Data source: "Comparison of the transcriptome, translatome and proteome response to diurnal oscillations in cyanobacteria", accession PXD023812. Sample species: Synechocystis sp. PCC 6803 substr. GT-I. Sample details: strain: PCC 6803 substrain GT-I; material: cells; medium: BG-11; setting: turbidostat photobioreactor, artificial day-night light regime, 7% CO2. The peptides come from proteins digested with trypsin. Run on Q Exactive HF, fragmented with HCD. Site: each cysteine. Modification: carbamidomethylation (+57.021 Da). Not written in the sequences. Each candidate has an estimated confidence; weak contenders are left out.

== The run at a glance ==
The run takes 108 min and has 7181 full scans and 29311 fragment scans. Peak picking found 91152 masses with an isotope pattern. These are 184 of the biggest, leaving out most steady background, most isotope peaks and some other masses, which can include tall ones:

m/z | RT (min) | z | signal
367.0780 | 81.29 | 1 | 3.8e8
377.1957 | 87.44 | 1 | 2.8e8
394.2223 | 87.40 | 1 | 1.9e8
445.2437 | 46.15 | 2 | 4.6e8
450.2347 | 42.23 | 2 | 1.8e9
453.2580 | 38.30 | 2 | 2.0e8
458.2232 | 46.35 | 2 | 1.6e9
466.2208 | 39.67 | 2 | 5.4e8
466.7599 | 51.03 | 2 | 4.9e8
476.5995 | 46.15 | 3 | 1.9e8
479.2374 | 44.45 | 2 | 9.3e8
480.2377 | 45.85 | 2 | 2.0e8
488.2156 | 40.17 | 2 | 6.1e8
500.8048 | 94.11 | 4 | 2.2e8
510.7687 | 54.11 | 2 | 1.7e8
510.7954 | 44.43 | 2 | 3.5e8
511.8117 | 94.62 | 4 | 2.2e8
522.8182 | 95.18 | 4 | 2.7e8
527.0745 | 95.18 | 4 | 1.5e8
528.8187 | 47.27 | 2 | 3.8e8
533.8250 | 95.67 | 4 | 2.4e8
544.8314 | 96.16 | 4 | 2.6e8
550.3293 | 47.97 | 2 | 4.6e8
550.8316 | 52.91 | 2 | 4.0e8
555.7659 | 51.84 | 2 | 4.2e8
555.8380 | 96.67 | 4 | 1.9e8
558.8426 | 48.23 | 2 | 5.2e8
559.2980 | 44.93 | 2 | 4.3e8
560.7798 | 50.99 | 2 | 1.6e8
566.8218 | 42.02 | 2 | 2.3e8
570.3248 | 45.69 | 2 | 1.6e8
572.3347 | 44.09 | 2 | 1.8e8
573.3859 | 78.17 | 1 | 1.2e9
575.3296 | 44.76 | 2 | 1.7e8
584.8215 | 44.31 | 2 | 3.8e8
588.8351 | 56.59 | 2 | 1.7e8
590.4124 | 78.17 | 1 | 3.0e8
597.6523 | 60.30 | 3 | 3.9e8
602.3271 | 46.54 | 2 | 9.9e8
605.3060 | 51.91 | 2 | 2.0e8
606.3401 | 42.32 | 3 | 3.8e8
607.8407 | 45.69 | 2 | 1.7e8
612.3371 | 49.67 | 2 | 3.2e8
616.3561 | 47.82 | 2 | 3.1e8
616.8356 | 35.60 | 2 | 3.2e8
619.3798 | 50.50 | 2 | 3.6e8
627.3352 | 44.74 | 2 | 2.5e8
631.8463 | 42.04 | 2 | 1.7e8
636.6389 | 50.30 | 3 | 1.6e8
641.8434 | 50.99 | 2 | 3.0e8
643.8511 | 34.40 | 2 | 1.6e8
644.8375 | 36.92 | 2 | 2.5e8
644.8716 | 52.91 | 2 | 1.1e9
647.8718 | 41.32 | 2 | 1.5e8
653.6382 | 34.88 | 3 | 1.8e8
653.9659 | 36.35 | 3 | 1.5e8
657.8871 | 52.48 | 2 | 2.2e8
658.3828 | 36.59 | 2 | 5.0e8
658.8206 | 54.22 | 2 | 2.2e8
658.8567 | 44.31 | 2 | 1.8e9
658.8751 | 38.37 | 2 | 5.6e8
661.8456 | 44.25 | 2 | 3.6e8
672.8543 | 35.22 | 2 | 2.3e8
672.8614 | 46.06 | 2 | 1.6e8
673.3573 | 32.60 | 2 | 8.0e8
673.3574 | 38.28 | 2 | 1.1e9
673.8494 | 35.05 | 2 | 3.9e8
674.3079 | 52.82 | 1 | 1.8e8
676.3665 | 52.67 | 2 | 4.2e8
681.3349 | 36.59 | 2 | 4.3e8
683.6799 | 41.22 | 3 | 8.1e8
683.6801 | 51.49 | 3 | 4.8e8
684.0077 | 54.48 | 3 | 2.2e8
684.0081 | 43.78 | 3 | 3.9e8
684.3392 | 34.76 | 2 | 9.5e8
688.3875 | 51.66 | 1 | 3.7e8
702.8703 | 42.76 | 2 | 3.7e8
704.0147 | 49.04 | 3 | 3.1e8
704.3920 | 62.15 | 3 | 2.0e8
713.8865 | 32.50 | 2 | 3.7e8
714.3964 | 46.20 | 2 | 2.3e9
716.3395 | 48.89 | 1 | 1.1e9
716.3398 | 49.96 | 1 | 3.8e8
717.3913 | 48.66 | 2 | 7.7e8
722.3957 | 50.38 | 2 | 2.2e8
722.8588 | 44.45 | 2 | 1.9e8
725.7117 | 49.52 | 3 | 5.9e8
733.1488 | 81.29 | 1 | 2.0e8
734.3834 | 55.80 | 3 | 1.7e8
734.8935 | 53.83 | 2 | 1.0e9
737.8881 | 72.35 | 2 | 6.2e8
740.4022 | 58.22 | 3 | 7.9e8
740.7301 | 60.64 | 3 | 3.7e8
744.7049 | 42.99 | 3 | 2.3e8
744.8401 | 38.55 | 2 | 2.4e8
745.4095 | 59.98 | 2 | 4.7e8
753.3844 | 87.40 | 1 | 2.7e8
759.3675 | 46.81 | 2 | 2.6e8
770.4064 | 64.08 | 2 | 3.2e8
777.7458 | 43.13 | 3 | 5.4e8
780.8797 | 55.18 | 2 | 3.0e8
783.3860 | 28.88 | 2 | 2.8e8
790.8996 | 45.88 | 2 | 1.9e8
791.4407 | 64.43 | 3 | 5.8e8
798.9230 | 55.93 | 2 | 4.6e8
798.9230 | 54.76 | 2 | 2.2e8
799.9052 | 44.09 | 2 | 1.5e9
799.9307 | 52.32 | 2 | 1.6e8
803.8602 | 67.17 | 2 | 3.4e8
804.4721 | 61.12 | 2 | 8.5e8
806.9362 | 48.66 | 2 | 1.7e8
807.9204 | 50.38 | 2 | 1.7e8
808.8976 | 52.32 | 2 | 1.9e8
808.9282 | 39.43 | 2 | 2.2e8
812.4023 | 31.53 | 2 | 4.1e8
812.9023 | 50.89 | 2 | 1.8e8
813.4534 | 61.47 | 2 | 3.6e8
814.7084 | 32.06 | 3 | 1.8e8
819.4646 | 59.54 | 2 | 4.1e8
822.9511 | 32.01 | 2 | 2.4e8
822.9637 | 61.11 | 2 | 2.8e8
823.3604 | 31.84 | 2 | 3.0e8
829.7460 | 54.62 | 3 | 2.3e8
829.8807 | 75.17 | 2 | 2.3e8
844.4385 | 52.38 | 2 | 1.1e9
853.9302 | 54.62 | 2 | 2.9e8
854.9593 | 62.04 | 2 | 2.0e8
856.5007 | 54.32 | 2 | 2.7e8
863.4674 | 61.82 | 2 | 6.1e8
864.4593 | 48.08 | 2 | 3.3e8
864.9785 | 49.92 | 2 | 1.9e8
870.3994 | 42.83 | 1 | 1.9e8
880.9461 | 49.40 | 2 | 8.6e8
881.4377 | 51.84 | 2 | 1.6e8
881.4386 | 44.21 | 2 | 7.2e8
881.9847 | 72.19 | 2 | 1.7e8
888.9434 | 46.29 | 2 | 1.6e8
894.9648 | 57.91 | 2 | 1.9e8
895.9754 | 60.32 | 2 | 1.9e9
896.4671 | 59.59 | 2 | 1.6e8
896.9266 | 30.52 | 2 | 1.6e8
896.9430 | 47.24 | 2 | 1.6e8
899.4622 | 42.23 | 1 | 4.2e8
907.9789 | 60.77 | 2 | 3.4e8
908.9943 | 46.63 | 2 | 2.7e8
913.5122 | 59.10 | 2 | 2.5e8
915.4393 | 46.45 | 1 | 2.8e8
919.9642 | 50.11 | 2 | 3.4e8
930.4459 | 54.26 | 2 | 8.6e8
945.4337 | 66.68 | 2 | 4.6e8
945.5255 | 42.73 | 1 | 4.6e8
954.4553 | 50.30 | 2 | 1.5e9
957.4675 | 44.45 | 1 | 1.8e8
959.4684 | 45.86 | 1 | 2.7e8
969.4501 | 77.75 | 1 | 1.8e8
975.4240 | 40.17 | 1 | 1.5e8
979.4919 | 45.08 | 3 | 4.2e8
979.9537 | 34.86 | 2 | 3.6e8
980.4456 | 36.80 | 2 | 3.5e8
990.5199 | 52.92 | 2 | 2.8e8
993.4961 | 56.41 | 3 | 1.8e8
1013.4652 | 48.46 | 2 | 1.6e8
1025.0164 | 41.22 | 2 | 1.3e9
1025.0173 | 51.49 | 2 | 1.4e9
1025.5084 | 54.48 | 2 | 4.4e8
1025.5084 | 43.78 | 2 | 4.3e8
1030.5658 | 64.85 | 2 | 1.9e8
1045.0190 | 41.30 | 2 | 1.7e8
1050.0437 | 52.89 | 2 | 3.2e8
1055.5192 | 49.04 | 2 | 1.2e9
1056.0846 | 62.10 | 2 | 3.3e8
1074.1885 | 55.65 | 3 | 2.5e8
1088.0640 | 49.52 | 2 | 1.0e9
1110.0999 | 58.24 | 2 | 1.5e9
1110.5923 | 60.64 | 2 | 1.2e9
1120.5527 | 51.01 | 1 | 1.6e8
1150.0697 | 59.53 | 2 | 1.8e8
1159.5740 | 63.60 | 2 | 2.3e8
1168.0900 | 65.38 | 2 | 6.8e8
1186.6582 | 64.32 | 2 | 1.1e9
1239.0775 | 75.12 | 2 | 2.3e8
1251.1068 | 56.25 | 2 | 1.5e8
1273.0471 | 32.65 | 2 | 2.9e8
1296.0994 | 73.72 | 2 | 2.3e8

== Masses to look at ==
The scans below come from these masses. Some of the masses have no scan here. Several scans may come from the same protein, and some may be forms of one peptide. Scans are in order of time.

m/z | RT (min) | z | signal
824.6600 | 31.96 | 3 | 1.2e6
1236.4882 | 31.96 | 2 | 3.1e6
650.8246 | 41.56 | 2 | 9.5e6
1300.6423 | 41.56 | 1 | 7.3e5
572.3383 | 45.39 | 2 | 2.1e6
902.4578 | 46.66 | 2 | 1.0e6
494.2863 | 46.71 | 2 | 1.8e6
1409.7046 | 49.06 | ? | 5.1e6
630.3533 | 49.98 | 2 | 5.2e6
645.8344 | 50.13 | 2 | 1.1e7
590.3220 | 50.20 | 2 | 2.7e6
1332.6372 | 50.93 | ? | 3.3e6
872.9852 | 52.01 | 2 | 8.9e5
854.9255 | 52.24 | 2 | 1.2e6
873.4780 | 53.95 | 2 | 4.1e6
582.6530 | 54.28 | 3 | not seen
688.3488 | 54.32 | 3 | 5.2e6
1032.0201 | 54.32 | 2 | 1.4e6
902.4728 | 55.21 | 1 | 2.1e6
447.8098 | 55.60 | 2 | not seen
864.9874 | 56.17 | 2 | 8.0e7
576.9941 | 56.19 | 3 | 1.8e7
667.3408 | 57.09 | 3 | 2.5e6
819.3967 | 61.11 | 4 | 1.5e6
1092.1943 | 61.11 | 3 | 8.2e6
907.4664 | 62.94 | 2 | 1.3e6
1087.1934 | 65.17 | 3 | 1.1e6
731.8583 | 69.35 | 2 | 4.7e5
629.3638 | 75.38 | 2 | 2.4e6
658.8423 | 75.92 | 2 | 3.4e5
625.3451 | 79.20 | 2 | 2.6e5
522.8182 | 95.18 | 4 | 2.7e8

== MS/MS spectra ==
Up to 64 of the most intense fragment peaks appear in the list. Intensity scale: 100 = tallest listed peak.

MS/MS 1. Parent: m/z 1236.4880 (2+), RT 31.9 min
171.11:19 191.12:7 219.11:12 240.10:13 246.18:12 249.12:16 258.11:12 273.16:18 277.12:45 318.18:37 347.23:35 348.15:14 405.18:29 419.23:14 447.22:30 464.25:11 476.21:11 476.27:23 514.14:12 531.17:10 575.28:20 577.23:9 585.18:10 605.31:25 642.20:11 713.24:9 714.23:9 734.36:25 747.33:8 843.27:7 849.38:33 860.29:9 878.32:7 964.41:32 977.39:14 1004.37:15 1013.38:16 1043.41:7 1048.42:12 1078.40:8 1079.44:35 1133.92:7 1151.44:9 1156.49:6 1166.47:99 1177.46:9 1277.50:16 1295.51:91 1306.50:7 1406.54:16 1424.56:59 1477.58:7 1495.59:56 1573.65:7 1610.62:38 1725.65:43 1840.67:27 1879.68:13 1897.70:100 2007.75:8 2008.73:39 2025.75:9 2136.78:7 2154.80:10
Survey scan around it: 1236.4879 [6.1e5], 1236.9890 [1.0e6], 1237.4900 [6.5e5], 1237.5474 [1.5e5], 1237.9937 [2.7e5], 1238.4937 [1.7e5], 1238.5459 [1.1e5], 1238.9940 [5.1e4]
Ion assignments:
246.18  y2 +VK
347.23  y3 +T
476.27  y4 +E
605.31  y5 +E
734.36  y6 +E
849.38  y7 +D
964.41  y8 +D
1079.44  y9 +D
1166.47  y10 +S
1295.51  y11 +E
1424.56  y12 +E
1495.59  y13 +A
1610.62  y14 +D
1725.65  y15 +D
1840.67  y16 +D
1897.70  y17 +G
2025.75  y18 +Q
1013.38  y18^2
2154.80  y19 +E
1151.44  y20^2 +F
171.11  b2 +VA
318.18  b3 +F
447.22  b4 +E
575.28  b5 +Q
747.33  b7 +GD
977.39  b9 +DD
1048.42  b10 +A
1177.46  b11 +E
1306.50  b12 +E
1277.50  y11-H2O
1406.54  y12-H2O
1477.58  y13-H2O
1879.68  y17-H2O
2007.75  y18-H2O
2008.73  y18-NH3
1004.37  y18-H2O^2
2136.78  y19-H2O
419.23  a4
191.12  int(AF-CO)
219.11  int(AF)
240.10  int(EQ-H2O)
249.12  int(FE-CO)
258.11  int(EQ)
277.12  int(FE)
348.15  int(AFE)
405.18  int(FEQ)
476.21  int(AFEQ)
Possible peptides:
1) VAFEQGDDDAEESDDDEEETVK | 0.99
Source protein: Slr6096 protein (slr6096, Q6YRQ8)

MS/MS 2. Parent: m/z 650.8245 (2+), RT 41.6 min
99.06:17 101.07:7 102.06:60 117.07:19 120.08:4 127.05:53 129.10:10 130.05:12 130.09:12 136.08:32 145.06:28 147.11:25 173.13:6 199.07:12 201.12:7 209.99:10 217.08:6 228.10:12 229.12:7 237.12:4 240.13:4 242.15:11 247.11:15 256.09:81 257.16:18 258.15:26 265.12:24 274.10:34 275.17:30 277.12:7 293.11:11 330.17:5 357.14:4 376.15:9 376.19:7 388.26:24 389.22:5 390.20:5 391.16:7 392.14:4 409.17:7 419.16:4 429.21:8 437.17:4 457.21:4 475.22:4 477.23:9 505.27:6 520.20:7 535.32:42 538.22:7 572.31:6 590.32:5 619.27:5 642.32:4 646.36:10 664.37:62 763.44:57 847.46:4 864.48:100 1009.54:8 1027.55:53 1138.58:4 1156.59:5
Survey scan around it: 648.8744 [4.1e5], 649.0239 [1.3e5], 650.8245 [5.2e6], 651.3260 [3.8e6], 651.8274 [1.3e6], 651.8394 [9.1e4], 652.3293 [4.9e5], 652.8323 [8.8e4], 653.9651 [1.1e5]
Ion assignments:
147.11  y1 +K
275.17  y2 +Q
388.26  y3 +L
535.32  y4 +F
664.37  y5 +E
763.44  y6 +V
864.48  y7 +T
1027.55  y8 +Y
1156.59  y9 +E
145.06  b2 +GS
274.10  b3 +E
437.17  b4 +Y
538.22  b5 +T
129.10  y1-H2O
130.09  y1-NH3
257.16  y2-H2O
258.15  y2-NH3
646.36  y5-H2O
847.46  y7-NH3
1009.54  y8-H2O
505.27  y8-H2O^2
1138.58  y9-H2O
127.05  b2-H2O
256.09  b3-H2O
419.16  b4-H2O
520.20  b5-H2O
619.27  b6-H2O
117.07  a2
409.17  a4
173.13  int(TV-CO)
199.07  int(SE-H2O)
201.12  int(TV)
217.08  int(SE)
229.12  int(VE)
237.12  int(YT-CO)
242.15  int(LQ)
247.11  int(YT-H2O)
265.12  int(YT)
277.12  int(EF)
293.11  int(EY)
330.17  int(TVE)
376.19  int(VEF)
389.22  int(FLQ)
390.20  int(EFL)
477.23  int(TVEF)
101.07  imm Q
102.06  imm E
120.08  imm F
136.08  imm Y
Possible peptides:
1) GSEYTVEFLQK | 0.99
Source protein: Nitrogen regulatory protein P-II (glnB, Q55247)

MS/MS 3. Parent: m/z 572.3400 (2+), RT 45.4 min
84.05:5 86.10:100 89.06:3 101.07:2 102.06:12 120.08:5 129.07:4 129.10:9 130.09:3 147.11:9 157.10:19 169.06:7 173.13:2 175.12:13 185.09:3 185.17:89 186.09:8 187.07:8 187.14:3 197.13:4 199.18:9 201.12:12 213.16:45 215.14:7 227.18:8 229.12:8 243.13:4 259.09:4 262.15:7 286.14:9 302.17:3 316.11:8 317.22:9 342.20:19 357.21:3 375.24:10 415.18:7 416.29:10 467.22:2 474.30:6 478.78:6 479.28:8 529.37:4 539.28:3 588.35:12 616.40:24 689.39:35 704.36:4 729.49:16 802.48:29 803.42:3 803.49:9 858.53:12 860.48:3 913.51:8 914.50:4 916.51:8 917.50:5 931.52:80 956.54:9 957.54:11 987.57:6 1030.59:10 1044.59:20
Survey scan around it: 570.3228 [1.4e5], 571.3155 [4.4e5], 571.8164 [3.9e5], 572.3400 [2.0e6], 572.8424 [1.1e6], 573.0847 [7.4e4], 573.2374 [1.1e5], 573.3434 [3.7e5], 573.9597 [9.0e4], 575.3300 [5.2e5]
Ion assignments:
175.12  y1 +R
262.15  y2 +S
375.24  y3 +L
474.30  y4 +V
588.35  y5 +N
689.39  y6 +T
802.48  y7 +L
931.52  y8 +E
1030.59  y9 +V
213.16  b2 +IV
342.20  b3 +E
913.51  y8-H2O
914.50  y8-NH3
185.17  a2
173.13  int(LS-CO)
187.14  int(LT-CO)
197.13  int(LT-H2O)
201.12  int(LS)
215.14  int(LT)
229.12  int(VE)
243.13  int(EL)
84.05  imm E-H2O
86.10  imm L/I
102.06  imm E
Possible peptides:
1) IVELTNVLSR | 0.99
Source protein: Slr1648 protein (slr1648, P74370)
Apparently also in the isolation window: VGEEISIVGIK, 2+, precursor 572.34. Ions: y1 147.11, b2 157.10, b3 286.14, y3 317.22, b4 415.18, y4 416.29, y5 529.37, y6 616.40, y7 729.49, y8 858.53, y9 987.57, y10 1044.59

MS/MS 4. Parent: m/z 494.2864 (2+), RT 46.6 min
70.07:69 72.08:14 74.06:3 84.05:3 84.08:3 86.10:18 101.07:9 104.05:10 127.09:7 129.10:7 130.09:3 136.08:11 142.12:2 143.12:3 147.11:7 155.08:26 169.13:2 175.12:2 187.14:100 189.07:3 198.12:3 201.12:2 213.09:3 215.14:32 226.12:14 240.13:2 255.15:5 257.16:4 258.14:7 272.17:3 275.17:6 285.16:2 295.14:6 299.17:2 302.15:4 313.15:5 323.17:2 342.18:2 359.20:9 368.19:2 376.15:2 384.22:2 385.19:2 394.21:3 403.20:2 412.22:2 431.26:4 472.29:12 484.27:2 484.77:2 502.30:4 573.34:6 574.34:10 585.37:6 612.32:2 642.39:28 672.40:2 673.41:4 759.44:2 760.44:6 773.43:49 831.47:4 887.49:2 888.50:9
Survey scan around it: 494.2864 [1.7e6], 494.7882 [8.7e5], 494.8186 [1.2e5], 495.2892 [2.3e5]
Ion assignments:
175.12  y1 +R
272.17  y2 +P
359.20  y3 +S
472.29  y4 +L
585.37  y5 +L
642.39  y6 +G
773.43  y7 +M
215.14  b2 +TI
403.20  b4 +MG
255.15  y2-NH3
342.18  y3-NH3
385.19  b4-H2O
74.06  a1
187.14  a2
189.07  int(MG)
201.12  int(LS)
302.15  int(IMG)
70.07  imm P
86.10  imm L/I
104.05  imm M
Possible peptides:
1) TIMGLLSPR | 0.99
Source protein: High-affinity branched-chain amino acid transport ATP-binding protein (braG or livF, Q55753)

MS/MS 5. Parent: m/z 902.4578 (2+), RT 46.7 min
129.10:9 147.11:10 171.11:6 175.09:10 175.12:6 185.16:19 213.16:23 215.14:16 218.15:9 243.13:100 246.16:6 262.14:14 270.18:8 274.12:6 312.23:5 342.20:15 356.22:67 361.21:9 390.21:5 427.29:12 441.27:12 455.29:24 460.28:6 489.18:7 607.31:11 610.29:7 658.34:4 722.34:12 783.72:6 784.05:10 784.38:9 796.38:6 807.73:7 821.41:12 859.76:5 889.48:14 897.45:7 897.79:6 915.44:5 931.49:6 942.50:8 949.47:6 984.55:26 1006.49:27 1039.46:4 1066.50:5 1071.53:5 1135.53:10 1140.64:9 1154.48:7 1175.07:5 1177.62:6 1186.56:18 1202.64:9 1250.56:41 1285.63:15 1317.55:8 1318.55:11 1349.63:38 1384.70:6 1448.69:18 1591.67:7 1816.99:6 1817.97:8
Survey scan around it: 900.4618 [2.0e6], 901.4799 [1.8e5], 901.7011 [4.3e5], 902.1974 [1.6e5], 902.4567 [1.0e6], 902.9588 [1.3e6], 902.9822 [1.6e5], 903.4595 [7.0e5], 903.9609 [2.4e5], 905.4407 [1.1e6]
Ion assignments:
147.11  y1 +K
262.14  y2 +D
361.21  y3 +V
460.28  y4 +V
607.31  y5 +M(+15.99)
722.34  y6 +D
821.41  y7 +V
949.47  y8 +Q
1006.49  y9 +G
1135.53  y10 +E
1250.56  y11 +D
1349.63  y12 +V
1448.69  y13 +V
243.13  b2 +IE
356.22  b3 +I
455.29  b4 +V
129.10  y1-H2O
658.34  y6-CH4SO
942.50  y9-CH4SO
1071.53  y10-CH4SO
1186.56  y11-CH4SO
1285.63  y12-CH4SO
1384.70  y13-CH4SO
215.14  a2
427.29  a4
185.16  int(IV-CO)
213.16  int(IV)
312.23  int(IVV)
342.20  int(EIV)
441.27  int(EIVV)
Possible peptides:
1) IEIVVDEGQVDM(+15.99)VVDK | 0.99
Source protein: Nitrogen regulatory protein P-II (glnB, Q55247)

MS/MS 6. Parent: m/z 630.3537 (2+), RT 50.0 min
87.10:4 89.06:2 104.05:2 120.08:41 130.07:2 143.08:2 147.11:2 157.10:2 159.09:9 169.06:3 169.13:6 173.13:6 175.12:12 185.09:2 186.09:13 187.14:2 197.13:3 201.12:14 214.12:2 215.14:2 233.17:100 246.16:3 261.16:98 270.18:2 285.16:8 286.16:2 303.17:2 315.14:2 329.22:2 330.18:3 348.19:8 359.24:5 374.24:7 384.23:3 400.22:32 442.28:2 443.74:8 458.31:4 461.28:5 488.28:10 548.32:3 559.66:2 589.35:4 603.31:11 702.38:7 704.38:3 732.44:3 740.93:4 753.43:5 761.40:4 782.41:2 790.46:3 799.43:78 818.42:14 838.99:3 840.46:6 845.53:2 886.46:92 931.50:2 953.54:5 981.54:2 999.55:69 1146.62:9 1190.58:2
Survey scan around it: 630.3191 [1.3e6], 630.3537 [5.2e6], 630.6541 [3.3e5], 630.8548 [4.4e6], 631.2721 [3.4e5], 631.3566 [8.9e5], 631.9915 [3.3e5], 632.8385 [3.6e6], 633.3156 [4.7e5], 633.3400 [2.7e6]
Ion assignments:
175.12  y1 +R
488.28  y4 +S(+27.99)VV
603.31  y5 +D
702.38  y6 +V
799.43  y7 +P
400.22  y7^2
886.46  y8 +S
443.74  y8^2
999.55  y9 +I
1146.62  y10 +F
261.16  b2 +IF
374.24  b3 +I
461.28  b4 +S
782.41  y7-NH3
981.54  y9-H2O
233.17  a2
157.10  int(SP-CO)
169.13  int(PV-CO)
173.13  int(IS-CO)
185.09  int(SP)
197.13  int(PV)
201.12  int(IS)
330.18  int(FIS-H2O)
348.19  int(FIS)
120.08  imm F
Possible peptides:
1) IFISPVDS(+27.99)VVR | 0.55
Source protein: Nitrogen regulatory protein P-II (glnB, Q55247), if the peptide is right

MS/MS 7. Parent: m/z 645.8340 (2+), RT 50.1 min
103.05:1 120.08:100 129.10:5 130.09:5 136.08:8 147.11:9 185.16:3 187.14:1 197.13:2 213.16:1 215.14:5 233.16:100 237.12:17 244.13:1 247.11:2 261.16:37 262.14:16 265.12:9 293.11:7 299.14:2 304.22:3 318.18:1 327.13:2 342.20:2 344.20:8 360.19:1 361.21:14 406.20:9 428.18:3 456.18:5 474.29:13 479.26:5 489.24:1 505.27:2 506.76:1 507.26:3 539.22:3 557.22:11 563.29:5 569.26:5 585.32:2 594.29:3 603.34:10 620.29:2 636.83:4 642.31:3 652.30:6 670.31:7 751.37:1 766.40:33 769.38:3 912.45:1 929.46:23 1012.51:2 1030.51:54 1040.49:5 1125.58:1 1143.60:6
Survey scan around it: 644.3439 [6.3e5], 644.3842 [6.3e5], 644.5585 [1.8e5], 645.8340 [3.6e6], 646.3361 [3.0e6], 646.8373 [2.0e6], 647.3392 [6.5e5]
Ion assignments:
147.11  y1 +K
262.14  y2 +D
361.21  y3 +V
474.29  y4 +L
603.34  y5 +E
766.40  y6 +Y
929.46  y7 +Y
1030.51  y8 +T
1143.60  y9 +L
261.16  b2 +FL
129.10  y1-H2O
130.09  y1-NH3
244.13  y2-H2O
585.32  y5-H2O
1012.51  y8-H2O
506.76  y8-H2O^2
1125.58  y9-H2O
563.29  y9-H2O^2
344.20  b3-H2O
507.26  b4-H2O
912.45  b7-H2O
233.16  a2
636.83  precursor-H2O^2
185.16  int(LV-CO)
187.14  int(LT-CO)
197.13  int(LT-H2O)
213.16  int(LV)
215.14  int(LT)
237.12  int(TY-CO)
247.11  int(TY-H2O)
265.12  int(TY)
293.11  int(YE)
299.14  int(YY-CO)
327.13  int(YY)
342.20  int(ELV)
406.20  int(YEL)
428.18  int(TYY)
456.18  int(YYE)
505.27  int(YELV)
557.22  int(TYYE)
569.26  int(YYEL)
120.08  imm F
136.08  imm Y
Possible peptides:
1) FLTYYELVDK | 0.99
Source protein: 1,4-alpha-glucan branching enzyme GlgB (glgB, P52981)

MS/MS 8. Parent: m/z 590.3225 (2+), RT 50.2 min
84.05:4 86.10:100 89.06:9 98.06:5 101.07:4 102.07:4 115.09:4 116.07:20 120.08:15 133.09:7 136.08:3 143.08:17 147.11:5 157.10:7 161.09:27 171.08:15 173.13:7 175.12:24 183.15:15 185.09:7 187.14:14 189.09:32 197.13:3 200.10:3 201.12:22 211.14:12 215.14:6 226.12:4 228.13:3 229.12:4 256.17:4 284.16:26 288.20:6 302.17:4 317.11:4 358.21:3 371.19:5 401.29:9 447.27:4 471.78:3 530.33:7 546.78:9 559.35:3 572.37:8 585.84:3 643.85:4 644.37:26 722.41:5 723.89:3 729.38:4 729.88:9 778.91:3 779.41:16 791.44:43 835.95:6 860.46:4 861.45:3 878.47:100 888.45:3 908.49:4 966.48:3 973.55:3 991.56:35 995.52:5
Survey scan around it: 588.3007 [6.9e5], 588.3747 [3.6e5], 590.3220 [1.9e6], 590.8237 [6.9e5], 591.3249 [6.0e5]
Ion assignments:
175.12  y1 +R
288.20  y2 +L
401.29  y3 +L
530.33  y4 +E
644.37  y5 +N
791.44  y6 +F
878.47  y7 +S
991.56  y8 +L
189.09  b2 +ST
302.17  b3 +L
860.46  y7-H2O
861.45  y7-NH3
973.55  y8-H2O
171.08  b2-H2O
284.16  b3-H2O
371.19  b4-H2O
161.09  a2
173.13  int(LS-CO)
187.14  int(TL-CO)
197.13  int(TL-H2O)
201.12  int(LS)
215.14  int(TL)
84.05  imm E-H2O
86.10  imm L/I
120.08  imm F
Possible peptides:
1) STLSFNELLR | 0.99
Source protein: Sll0318 protein (sll0318, Q57473)

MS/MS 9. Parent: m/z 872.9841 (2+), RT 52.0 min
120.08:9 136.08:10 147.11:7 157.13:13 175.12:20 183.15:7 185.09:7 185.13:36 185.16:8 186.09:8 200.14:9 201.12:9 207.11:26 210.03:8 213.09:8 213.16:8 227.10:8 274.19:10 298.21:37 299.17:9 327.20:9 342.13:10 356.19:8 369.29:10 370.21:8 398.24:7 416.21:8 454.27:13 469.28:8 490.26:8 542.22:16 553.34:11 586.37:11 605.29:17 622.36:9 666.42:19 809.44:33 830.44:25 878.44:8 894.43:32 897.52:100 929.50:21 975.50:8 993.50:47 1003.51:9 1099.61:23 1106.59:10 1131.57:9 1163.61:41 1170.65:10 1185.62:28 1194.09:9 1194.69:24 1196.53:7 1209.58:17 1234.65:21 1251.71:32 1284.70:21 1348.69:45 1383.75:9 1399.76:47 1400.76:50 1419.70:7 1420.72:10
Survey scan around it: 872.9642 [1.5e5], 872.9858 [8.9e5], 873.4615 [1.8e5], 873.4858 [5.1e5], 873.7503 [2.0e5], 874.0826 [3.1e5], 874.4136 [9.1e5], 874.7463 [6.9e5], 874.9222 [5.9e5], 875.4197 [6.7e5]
Ion assignments:
175.12  y1 +R
274.19  y2 +V
490.26  y4 +SE
894.43  y8
993.50  y9 +V
1106.59  y10 +I
1163.61  y11 +G
1234.65  y12 +A
1348.69  y13 +N
185.13  b2 +IA
298.21  b3 +L
830.44  y8-CH4SO
929.50  y9-CH4SO
975.50  y9-H2O
1099.61  y11-CH4SO
1170.65  y12-CH4SO
1284.70  y13-CH4SO
1383.75  y14-CH4SO
622.36  b7-NH3
157.13  a2
327.20  int(LVN)
356.19  int(NAGI)
398.24  int(ALVN)
Possible peptides:
1) IALVNAGIVGM(+15.99)TVSEVR | 0.99
Source protein: Nitrogen regulatory protein P-II (glnB, Q55247)

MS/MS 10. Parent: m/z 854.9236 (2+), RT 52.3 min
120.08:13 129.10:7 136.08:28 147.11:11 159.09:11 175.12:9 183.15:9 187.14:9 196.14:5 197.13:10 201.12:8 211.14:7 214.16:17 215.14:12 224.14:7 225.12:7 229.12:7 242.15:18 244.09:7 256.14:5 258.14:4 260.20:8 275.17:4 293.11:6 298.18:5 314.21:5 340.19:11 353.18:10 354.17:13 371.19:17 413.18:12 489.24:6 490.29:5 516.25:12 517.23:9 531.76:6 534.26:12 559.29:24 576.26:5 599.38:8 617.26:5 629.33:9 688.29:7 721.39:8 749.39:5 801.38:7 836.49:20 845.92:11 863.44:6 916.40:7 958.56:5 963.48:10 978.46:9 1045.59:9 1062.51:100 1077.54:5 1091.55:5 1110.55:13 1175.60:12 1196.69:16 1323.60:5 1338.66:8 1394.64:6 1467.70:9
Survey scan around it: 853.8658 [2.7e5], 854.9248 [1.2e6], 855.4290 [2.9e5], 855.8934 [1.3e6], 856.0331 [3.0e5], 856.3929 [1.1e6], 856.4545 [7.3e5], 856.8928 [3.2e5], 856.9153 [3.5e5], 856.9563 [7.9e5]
Ion assignments:
147.11  y1 +K
721.39  y6
1062.51  y9 +PED
531.76  y9^2
1175.60  y10 +I
1338.66  y11 +Y
1467.70  y12 +E
242.15  b2 +QL
371.19  b3 +E
534.26  b4 +Y
129.10  y1-H2O
224.14  b2-H2O
225.12  b2-NH3
353.18  b3-H2O
354.17  b3-NH3
516.25  b4-H2O
517.23  b4-NH3
629.33  b5-H2O
214.16  a2
845.92  precursor-H2O^2
183.15  int(IP-CO)
201.12  int(LD-CO)
211.14  int(IP)
229.12  int(LD)
293.11  int(EY)
340.19  int(IPE)
617.26  int(PEDFQ)
688.29  int(PEDFQA)
120.08  imm F
136.08  imm Y
Possible peptides:
1) QLEYIPEDFQALDK | 0.90
Source protein: Biosynthetic arginine decarboxylase 2 (speA2, P72587)

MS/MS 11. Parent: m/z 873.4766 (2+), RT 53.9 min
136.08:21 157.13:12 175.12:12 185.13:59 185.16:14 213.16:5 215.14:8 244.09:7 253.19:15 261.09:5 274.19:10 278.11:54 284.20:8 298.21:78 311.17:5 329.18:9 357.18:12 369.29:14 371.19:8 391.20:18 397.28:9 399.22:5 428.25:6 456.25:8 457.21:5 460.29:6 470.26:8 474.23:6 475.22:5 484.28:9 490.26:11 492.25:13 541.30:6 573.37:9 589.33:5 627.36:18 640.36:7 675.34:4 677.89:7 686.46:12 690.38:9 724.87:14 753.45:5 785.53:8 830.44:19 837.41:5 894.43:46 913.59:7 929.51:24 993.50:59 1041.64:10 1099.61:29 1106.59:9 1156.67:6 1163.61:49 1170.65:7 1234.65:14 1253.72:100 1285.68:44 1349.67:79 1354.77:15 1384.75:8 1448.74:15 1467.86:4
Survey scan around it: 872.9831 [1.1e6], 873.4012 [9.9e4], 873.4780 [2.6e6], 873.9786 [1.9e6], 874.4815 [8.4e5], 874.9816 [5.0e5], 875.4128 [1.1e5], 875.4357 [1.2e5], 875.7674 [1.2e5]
Relative to scan 9, the neutral mass is about 0.98 Da heavier. Shared peaks include that scan's y1, y2, y4, y8, y9, y10, y11 and y12. Shifted by that mass: scan 9's y13 to 1349.67.
Ion assignments:
175.12  y1 +R
274.19  y2 +V
490.26  y4 +SE
589.33  y5 +V
690.38  y6 +T
837.41  y7 +M(+15.99)
894.43  y8 +G
993.50  y9 +V
1106.59  y10 +I
1163.61  y11 +G
1234.65  y12 +A
1349.67  y13 +N(+0.98)
675.34  y13^2
1448.74  y14 +V
724.87  y14^2
185.13  b2 +IA
298.21  b3 +L
397.28  b4 +V
640.36  b7 +N(+0.98)AG
753.45  b8 +I
830.44  y8-CH4SO
929.51  y9-CH4SO
1099.61  y11-CH4SO
1170.65  y12-CH4SO
1285.68  y13-CH4SO
1384.75  y14-CH4SO
157.13  a2
369.29  a4
185.16  int(LV-CO)
213.16  int(LV)
244.09  int(N(+0.98)AG)
284.20  int(ALV)
357.18  int(N(+0.98)AGI)
399.22  int(ALVN(+0.98))
Possible peptides:
1) IALVN(+0.98)AGIVGM(+15.99)TVSEVR | 0.99
Source protein: Nitrogen regulatory protein P-II (glnB, Q55247)

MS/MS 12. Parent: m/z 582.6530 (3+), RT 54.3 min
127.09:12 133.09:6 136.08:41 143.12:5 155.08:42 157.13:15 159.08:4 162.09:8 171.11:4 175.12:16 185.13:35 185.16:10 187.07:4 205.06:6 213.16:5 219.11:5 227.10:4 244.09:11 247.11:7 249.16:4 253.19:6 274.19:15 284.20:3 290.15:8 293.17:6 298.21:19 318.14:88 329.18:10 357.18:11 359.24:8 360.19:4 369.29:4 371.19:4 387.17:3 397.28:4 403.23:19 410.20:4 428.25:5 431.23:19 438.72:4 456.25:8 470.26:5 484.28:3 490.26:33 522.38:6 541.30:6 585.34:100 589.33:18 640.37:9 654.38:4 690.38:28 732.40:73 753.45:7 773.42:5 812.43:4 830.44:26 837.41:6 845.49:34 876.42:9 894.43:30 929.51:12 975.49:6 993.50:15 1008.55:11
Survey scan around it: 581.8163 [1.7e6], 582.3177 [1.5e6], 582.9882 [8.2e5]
Same neutral mass as scan 11, at another charge and at about the same time. Recurring here: scan 11's y1, y2, y4, y5, y6, y7, y8 and y9.
Ion assignments:
175.12  y1 +R
274.19  y2 +V
403.23  y3 +E
490.26  y4 +S
589.33  y5 +V
690.38  y6 +T
837.41  y7 +M(+15.99)
894.43  y8 +G
993.50  y9 +V
185.13  b2 +IA
298.21  b3 +L
397.28  b4 +V
640.37  b7 +N(+0.98)AG
753.45  b8 +I
773.42  y7-CH4SO
410.20  y7-H2O^2
830.44  y8-CH4SO
876.42  y8-H2O
438.72  y8-H2O^2
929.51  y9-CH4SO
975.49  y9-H2O
157.13  a2
369.29  a4
244.09  int(N(+0.98)AG)
284.20  int(ALV)
357.18  int(N(+0.98)AGI)
Possible peptides:
1) IALVN(+0.98)AGIVGM(+15.99)TVSEVR | 0.95
Source protein: Nitrogen regulatory protein P-II (glnB, Q55247)

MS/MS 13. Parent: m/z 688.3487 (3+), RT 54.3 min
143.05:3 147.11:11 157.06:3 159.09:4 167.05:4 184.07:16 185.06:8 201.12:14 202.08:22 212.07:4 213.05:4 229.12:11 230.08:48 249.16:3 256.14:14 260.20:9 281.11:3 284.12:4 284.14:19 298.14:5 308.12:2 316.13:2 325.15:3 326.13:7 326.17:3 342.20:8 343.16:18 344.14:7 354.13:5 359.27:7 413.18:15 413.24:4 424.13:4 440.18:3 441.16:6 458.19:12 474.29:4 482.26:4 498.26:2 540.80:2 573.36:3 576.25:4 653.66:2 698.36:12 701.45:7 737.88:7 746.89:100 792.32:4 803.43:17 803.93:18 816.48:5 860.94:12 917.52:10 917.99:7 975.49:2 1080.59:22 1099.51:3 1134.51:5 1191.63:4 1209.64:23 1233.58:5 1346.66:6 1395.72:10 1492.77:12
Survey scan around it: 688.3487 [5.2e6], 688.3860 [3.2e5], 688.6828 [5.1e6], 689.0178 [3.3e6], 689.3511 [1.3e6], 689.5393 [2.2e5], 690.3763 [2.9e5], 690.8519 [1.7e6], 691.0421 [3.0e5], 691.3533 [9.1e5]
Ion assignments:
147.11  y1 +K
260.20  y2 +L
359.27  y3 +V
474.29  y4 +D
573.36  y5 +V
701.45  y6 +K
816.48  y7 +D
917.52  y8 +T
1080.59  y9 +Y
540.80  y9^2
1209.64  y10 +E
1395.72  y11 +W
698.36  y11^2
1492.77  y12 +P
746.89  y12^2
803.43  y13^2 +L
860.94  y14^2 +D
230.08  b2 +ND
343.16  b3 +L
458.19  b4 +D
1191.63  y10-H2O
737.88  y12-H2O^2
212.07  b2-H2O
213.05  b2-NH3
325.15  b3-H2O
326.13  b3-NH3
440.18  b4-H2O
441.16  b4-NH3
202.08  a2
201.12  int(DL-CO)
229.12  int(DL)
256.14  int(PW-CO)
284.14  int(PW)
316.13  int(WE)
326.17  int(DLP)
342.20  int(LDL)
344.14  int(DLD)
413.18  int(PWE)
576.25  int(PWEY)
792.32  int(PWEYTD)
159.09  imm W
803.93  y13^2 13C
Possible peptides:
1) NDLDLPWEYTDKVDVLK | 0.99
Source protein: S-adenosylmethionine synthase (metK, P72871)

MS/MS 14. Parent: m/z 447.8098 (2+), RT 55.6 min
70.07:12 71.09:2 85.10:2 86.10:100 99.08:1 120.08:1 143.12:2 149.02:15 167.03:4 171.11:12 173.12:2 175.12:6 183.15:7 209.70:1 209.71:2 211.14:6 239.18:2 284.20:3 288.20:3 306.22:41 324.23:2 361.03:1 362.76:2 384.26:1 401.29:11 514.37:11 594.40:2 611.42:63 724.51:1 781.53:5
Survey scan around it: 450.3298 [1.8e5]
Ion assignments:
175.12  y1 +R
288.20  y2 +I
401.29  y3 +L
514.37  y4 +L
611.42  y5 +P
306.22  y5^2
724.51  y6 +L
362.76  y6^2
781.53  y7 +G
171.11  b2 +LG
284.20  b3 +L
384.26  y3-NH3
594.40  y5-NH3
143.12  a2
183.15  int(LP-CO)
211.14  int(LP)
324.23  int(LPL)
70.07  imm P
86.10  imm L/I
Possible peptides:
1) LGLPLLIR | 0.50
2) IGLPLLLR | 0.50
Mass alone cannot separate the I and L versions.
Source protein: Biosynthetic arginine decarboxylase 2 (speA2, P72587) (or a close relative)

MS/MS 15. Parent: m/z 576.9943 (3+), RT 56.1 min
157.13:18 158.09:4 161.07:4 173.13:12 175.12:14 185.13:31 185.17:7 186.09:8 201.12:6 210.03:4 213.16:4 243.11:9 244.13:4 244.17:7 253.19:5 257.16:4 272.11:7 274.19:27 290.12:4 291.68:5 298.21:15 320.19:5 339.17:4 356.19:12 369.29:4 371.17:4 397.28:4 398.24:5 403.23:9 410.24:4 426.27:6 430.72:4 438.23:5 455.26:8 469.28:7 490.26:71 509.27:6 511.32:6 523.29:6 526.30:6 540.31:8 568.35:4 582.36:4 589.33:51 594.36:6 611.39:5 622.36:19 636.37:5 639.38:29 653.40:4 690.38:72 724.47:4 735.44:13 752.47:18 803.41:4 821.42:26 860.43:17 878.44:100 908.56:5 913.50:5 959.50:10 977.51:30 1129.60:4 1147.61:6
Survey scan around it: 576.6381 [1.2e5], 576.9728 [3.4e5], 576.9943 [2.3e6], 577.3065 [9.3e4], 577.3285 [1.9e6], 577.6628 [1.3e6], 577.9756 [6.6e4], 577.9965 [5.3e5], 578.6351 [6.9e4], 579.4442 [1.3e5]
Compared with scan 9, the neutral mass is about 15.99 Da lighter. Shared peaks include scan 9's b2, b3, y1, y2 and y4. Moved by the same mass: that scan's y8 to 878.44, y9 to 977.51, y11 to 1147.61.
Ion assignments:
175.12  y1 +R
274.19  y2 +V
403.23  y3 +E
490.26  y4 +S
589.33  y5 +V
690.38  y6 +T
821.42  y7 +M
878.44  y8 +G
977.51  y9 +V
1147.61  y11 +GI
185.13  b2 +IA
298.21  b3 +L
397.28  b4 +V
511.32  b5 +N
582.36  b6 +A
639.38  b7 +G
752.47  b8 +I
908.56  b10 +VG
158.09  y1-NH3
257.16  y2-NH3
803.41  y7-H2O
860.43  y8-H2O
430.72  y8-H2O^2
959.50  y9-H2O
1129.60  y11-H2O
622.36  b7-NH3
735.44  b8-NH3
157.13  a2
369.29  a4
611.39  a7
724.47  a8
173.13  int(TV-CO)
185.17  int(LV-CO)
186.09  int(NA)
201.12  int(TV)
213.16  int(LV)
243.11  int(NAG)
272.11  int(GMT-H2O)
290.12  int(GMT)
356.19  int(NAGI)
398.24  int(ALVN)
Possible peptides:
1) IALVNAGIVGMTVSEVR | 0.99
Source protein: Nitrogen regulatory protein P-II (glnB, Q55247)

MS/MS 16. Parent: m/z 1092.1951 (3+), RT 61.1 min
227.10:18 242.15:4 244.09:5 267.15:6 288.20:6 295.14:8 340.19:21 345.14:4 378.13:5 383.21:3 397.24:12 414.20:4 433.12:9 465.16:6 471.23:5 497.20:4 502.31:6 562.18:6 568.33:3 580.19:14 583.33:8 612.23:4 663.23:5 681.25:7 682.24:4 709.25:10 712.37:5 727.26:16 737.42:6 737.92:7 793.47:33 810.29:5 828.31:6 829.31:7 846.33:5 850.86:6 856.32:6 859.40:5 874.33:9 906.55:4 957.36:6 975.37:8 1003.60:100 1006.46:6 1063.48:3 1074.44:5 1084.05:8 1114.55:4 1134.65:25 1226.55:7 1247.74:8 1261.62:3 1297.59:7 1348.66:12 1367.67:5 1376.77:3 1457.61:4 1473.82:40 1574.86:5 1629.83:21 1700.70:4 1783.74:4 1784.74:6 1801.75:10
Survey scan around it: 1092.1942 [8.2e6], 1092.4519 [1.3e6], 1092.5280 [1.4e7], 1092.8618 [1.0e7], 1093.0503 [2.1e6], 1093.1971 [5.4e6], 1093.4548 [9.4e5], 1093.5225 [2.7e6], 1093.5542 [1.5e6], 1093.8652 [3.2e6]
Ion assignments:
383.21  y3 +AHR
583.33  y5 +SL
793.47  y7 +PI
397.24  y7^2
906.55  y8 +L
1003.60  y9 +P
502.31  y9^2
1134.65  y10 +M
1247.74  y11 +L
1376.77  y12 +E
1473.82  y13 +P
737.42  y13^2
1574.86  y14 +T
242.15  b3 +IGA
414.20  b5 +GD
712.37  b8 +QGL
859.40  b9 +M(+15.99)
1006.46  b10 +F
1063.48  b11 +G
1226.55  b12 +Y
1297.59  b13 +A
1457.61  b14 +C
1700.70  b16 +NE
1801.75  b17 +T
1783.74  b17-H2O
1784.74  b17-NH3
227.10  int(PE)
244.09  int(DQ)
340.19  int(PEL)
345.14  int(NET)
471.23  int(PELM)
737.92  y13^2 13C
Possible peptides:
1) IGAGDQGLM(+15.99)FGYACNETPELMPLPISLAHR | 0.99
Source protein: S-adenosylmethionine synthase (metK, P72871)

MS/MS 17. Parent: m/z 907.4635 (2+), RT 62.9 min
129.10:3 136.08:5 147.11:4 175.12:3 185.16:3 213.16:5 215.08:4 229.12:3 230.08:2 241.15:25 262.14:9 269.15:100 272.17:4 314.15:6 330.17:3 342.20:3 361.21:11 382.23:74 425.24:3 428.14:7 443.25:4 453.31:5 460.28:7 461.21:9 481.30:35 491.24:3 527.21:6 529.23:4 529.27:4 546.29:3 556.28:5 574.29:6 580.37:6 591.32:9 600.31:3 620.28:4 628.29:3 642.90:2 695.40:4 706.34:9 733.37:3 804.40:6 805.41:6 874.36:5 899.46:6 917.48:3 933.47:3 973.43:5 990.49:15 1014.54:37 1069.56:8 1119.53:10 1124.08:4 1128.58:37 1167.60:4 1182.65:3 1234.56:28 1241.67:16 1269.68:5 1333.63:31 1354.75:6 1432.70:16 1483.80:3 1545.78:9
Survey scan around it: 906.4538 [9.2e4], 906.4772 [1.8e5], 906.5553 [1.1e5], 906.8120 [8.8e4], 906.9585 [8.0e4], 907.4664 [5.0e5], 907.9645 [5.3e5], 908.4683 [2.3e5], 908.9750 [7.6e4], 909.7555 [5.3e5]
Against scan 5, the neutral mass is about 10.01 Da heavier. Recurring here: scan 5's y1, y2, y3 and y4.
Ion assignments:
147.11  y1 +K
262.14  y2 +D
361.21  y3 +V
460.28  y4 +V
591.32  y5 +M
706.34  y6 +D
805.41  y7 +V
933.47  y8 +Q
990.49  y9 +G
1119.53  y10 +E
1234.56  y11 +D
1333.63  y12 +V
1432.70  y13 +V
1545.78  y14 +I
269.15  b2 +(+26.02)-IE
382.23  b3 +I
481.30  b4 +V
580.37  b5 +V
695.40  b6 +D
129.10  y1-H2O
443.25  y4-NH3
574.29  y5-NH3
241.15  a2
453.31  a4
185.16  int(IV-CO)
213.16  int(IV)
342.20  int(EIV)
Possible peptides:
1) (+26.02)-IEIVVDEGQVDMVVDK | 0.90
Source protein: Nitrogen regulatory protein P-II (glnB, Q55247)

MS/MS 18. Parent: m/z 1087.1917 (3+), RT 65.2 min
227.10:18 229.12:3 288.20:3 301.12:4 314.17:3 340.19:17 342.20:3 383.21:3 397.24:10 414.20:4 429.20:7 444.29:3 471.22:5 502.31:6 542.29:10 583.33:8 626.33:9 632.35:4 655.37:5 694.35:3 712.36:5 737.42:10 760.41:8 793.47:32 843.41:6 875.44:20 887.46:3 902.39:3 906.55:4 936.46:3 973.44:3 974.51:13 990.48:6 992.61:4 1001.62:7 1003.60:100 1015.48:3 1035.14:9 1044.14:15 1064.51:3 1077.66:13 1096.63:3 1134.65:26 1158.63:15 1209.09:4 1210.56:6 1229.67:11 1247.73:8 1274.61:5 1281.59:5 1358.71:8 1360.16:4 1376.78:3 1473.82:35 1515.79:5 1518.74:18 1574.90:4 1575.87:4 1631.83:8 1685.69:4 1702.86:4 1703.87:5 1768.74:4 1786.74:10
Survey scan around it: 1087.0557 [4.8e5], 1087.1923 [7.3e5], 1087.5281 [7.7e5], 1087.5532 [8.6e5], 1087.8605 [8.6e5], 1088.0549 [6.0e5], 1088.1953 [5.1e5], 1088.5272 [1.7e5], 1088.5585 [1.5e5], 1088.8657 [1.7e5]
Compared with scan 16, the neutral mass is about 15.01 Da lighter. Recurring here: scan 16's y8, y9, y9^2, y10, y11, y12, y13 and y13^2. Moved by the same mass: scan 16's b16 to 1685.69, b17 to 1786.74.
Ion assignments:
383.21  y3 +AHR
583.33  y5 +SL
793.47  y7 +PI
397.24  y7^2
906.55  y8 +L
1003.60  y9 +P
502.31  y9^2
1134.65  y10 +M
1247.73  y11 +L
1376.78  y12 +E
1473.82  y13 +P
737.42  y13^2
1209.09  y21^2
1274.61  y22^2 +M
414.20  b5
712.36  b8 +QGL
843.41  b9 +M
990.48  b10 +F
1210.56  b12 +GY
1281.59  b13 +A
1685.69  b16 +CN(+0.98)E
1786.74  b17 +T
694.35  b8-H2O
973.44  b10-NH3
1768.74  b17-H2O
227.10  int(PE)
301.12  int(GDQ)
340.19  int(PEL)
Possible peptides:
1) IGAGDQGLMFGYACN(+0.98)ETPELMPLPISLAHR | 0.95
Source protein: S-adenosylmethionine synthase (metK, P72871)

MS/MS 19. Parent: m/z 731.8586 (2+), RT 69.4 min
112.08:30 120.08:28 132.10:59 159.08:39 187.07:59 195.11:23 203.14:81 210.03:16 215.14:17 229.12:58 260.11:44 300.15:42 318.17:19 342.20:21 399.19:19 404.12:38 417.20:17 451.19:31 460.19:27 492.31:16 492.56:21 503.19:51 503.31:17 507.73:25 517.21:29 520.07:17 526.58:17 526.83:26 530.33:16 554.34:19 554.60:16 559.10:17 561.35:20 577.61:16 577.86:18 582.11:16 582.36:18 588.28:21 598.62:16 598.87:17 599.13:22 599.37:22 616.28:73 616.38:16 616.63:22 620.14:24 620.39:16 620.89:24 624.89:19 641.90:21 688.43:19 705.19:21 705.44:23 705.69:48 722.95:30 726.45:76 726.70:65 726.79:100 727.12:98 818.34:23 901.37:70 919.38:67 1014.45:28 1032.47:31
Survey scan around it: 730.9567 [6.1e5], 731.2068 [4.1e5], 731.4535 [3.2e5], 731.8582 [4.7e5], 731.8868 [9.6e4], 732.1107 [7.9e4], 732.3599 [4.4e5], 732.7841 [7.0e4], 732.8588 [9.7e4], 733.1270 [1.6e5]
Ion assignments:
132.10  y1 +L
203.14  y2 +A
318.17  y3 +D
260.11  b2 +VC
503.19  b4 +DQ
616.28  b5 +I
818.34  b7 +SD
919.38  b8 +T
1032.47  b9 +I
300.15  y3-H2O
901.37  b8-H2O
1014.45  b9-H2O
588.28  a5
342.20  int(ILD)
404.12  int(CDQ)
417.20  int(ISDT)
517.21  int(CDQI)
Possible peptides:
1) VCDQISDTILDAL | 0.99
Source protein: S-adenosylmethionine synthase (metK, P72871)

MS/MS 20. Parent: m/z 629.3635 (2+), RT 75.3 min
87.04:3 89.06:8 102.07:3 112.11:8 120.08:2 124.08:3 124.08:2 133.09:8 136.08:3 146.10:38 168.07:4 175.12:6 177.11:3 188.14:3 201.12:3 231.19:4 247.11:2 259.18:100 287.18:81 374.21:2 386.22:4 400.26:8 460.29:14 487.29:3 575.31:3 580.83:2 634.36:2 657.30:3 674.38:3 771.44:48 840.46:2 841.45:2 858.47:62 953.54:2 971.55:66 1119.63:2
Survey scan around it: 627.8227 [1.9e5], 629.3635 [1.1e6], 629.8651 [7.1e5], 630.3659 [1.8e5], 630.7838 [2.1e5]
Ion assignments:
175.12  y1 +R
460.29  y4 +SVV
575.31  y5 +D
674.38  y6 +V
771.44  y7 +P
386.22  y7^2
858.47  y8 +S
971.55  y9 +I
287.18  b2 +(+26.02)-IF
400.26  b3 +I
487.29  b4 +S
840.46  y8-H2O
841.45  y8-NH3
953.54  y9-H2O
112.11  a1
259.18  a2
201.12  int(IS)
120.08  imm F
Possible peptides:
1) (+26.02)-IFISPVDSVVR | 0.80
Source protein: Nitrogen regulatory protein P-II (glnB, Q55247), if the peptide is right

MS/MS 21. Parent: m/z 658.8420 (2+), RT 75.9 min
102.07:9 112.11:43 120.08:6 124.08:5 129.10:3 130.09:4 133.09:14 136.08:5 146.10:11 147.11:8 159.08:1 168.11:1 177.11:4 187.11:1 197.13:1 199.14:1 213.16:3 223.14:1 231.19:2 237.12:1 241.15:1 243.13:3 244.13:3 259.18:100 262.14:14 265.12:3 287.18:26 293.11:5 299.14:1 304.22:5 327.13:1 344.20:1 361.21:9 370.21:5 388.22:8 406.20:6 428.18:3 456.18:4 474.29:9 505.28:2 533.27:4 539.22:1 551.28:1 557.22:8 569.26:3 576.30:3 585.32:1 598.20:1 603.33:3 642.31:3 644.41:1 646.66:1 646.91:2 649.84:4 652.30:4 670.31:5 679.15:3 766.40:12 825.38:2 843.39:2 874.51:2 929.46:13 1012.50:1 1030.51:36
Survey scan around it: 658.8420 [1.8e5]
Compared with scan 7, the neutral mass is about 26.02 Da heavier. Recurring here: scan 7's y1, y2, y3, y4, y5, y6, y7 and y8. Moved by the same mass: scan 7's b2 to 287.18.
Ion assignments:
147.11  y1 +K
262.14  y2 +D
361.21  y3 +V
474.29  y4 +L
603.33  y5 +E
766.40  y6 +Y
929.46  y7 +Y
1030.51  y8 +T
287.18  b2 +(+26.02)-FL
388.22  b3 +T
551.28  b4 +Y
843.39  b6 +YE
129.10  y1-H2O
130.09  y1-NH3
244.13  y2-H2O
585.32  y5-H2O
1012.50  y8-H2O
370.21  b3-H2O
533.27  b4-H2O
825.38  b6-H2O
146.10  a1
259.18  a2
649.84  precursor-H2O^2
213.16  int(LV)
237.12  int(TY-CO)
243.13  int(EL)
265.12  int(TY)
293.11  int(YE)
299.14  int(YY-CO)
327.13  int(YY)
406.20  int(YEL)
428.18  int(TYY)
456.18  int(YYE)
557.22  int(TYYE)
569.26  int(YYEL)
120.08  imm F
136.08  imm Y
Possible peptides:
1) (+26.02)-FLTYYELVDK | 0.75
Source protein: 1,4-alpha-glucan branching enzyme GlgB (glgB, P52981), if the peptide is right

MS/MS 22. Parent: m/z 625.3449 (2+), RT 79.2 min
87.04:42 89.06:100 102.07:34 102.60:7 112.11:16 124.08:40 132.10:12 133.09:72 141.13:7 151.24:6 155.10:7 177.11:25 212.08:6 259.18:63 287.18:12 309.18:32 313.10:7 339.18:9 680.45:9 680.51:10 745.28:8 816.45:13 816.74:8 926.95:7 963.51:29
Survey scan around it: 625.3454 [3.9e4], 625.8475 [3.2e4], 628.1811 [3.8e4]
Ion assignments: none
Possible peptides: no reliable match

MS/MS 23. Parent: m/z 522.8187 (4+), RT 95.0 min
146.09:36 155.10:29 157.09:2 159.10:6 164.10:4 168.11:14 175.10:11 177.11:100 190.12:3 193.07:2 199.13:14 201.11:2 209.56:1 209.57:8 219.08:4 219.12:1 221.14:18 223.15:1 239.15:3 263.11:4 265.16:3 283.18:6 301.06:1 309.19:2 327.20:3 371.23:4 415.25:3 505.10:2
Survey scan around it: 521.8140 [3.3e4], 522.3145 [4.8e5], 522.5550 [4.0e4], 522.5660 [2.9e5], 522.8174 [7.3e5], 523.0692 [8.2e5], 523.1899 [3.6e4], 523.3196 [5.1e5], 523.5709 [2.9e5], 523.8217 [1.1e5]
Ion assignments: none
Possible peptides: no confident match

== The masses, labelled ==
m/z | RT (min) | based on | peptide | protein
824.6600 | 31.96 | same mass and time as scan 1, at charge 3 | VAFEQGDDDAEESDDDEEETVK | Slr6096 protein (Q6YRQ8)
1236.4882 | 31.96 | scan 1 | VAFEQGDDDAEESDDDEEETVK | Slr6096 protein (Q6YRQ8)
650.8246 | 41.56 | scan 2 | GSEYTVEFLQK | glnB
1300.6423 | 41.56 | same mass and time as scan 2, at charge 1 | GSEYTVEFLQK | glnB
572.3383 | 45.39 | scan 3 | IVELTNVLSR | Slr1648 protein (P74370)
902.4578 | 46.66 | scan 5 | IEIVVDEGQVDM(+15.99)VVDK | glnB
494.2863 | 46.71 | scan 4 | TIMGLLSPR | braG or livF
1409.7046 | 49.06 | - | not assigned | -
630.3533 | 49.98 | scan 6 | IFISPVDS(+27.99)VVR (uncertain) | glnB, if the peptide is right
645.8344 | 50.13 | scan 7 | FLTYYELVDK | glgB
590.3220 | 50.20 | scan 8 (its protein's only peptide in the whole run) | STLSFNELLR | Sll0318 protein (Q57473) (rests on one peptide)
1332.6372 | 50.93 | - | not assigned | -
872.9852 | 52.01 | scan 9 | IALVNAGIVGM(+15.99)TVSEVR | glnB
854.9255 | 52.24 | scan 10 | QLEYIPEDFQALDK | speA2
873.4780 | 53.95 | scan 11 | IALVN(+0.98)AGIVGM(+15.99)TVSEVR | glnB
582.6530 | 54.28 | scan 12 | IALVN(+0.98)AGIVGM(+15.99)TVSEVR | glnB
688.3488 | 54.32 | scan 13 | NDLDLPWEYTDKVDVLK | metK
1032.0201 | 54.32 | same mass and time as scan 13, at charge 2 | NDLDLPWEYTDKVDVLK | metK
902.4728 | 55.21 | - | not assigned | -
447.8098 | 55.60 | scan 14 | LGLPLLIR (I or L uncertain) | speA2 (or a close relative)
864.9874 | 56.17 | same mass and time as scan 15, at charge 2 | IALVNAGIVGMTVSEVR | glnB
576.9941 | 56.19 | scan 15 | IALVNAGIVGMTVSEVR | glnB
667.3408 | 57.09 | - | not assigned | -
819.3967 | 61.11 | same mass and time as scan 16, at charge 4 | IGAGDQGLM(+15.99)FGYACNETPELMPLPISLAHR | metK
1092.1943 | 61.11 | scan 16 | IGAGDQGLM(+15.99)FGYACNETPELMPLPISLAHR | metK
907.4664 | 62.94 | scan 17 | (+26.02)-IEIVVDEGQVDMVVDK | glnB
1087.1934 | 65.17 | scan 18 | IGAGDQGLMFGYACN(+0.98)ETPELMPLPISLAHR | metK
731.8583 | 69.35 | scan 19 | VCDQISDTILDAL | metK
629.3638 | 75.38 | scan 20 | (+26.02)-IFISPVDSVVR (uncertain) | glnB, if the peptide is right
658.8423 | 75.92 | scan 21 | (+26.02)-FLTYYELVDK (uncertain) | glgB, if the peptide is right
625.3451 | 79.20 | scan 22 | not assigned | -
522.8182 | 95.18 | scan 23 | likely an ethoxylated polymer, one of a series with steps of C2H4O | -

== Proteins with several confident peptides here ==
- Scans 2, 5, 9, 11, 12, 15 and 17: 3 peptides of Nitrogen regulatory protein P-II (glnB, Q55247). These scans cover residues 18-34, 48-58 and 61-76 of its 112 residues. Scans 6 and 20 may belong here too.
- Scans 10 and 14: 2 peptides of Biosynthetic arginine decarboxylase 2 (speA2, P72587). These scans cover residues 76-83 and 465-478 of its 659 residues. 1 of the peptides could also come from a close relative.
- Scans 13, 16, 18 and 19: 3 peptides of S-adenosylmethionine synthase (metK, P72871). These scans cover residues 26-38, 132-161 and 398-414 of its 426 residues.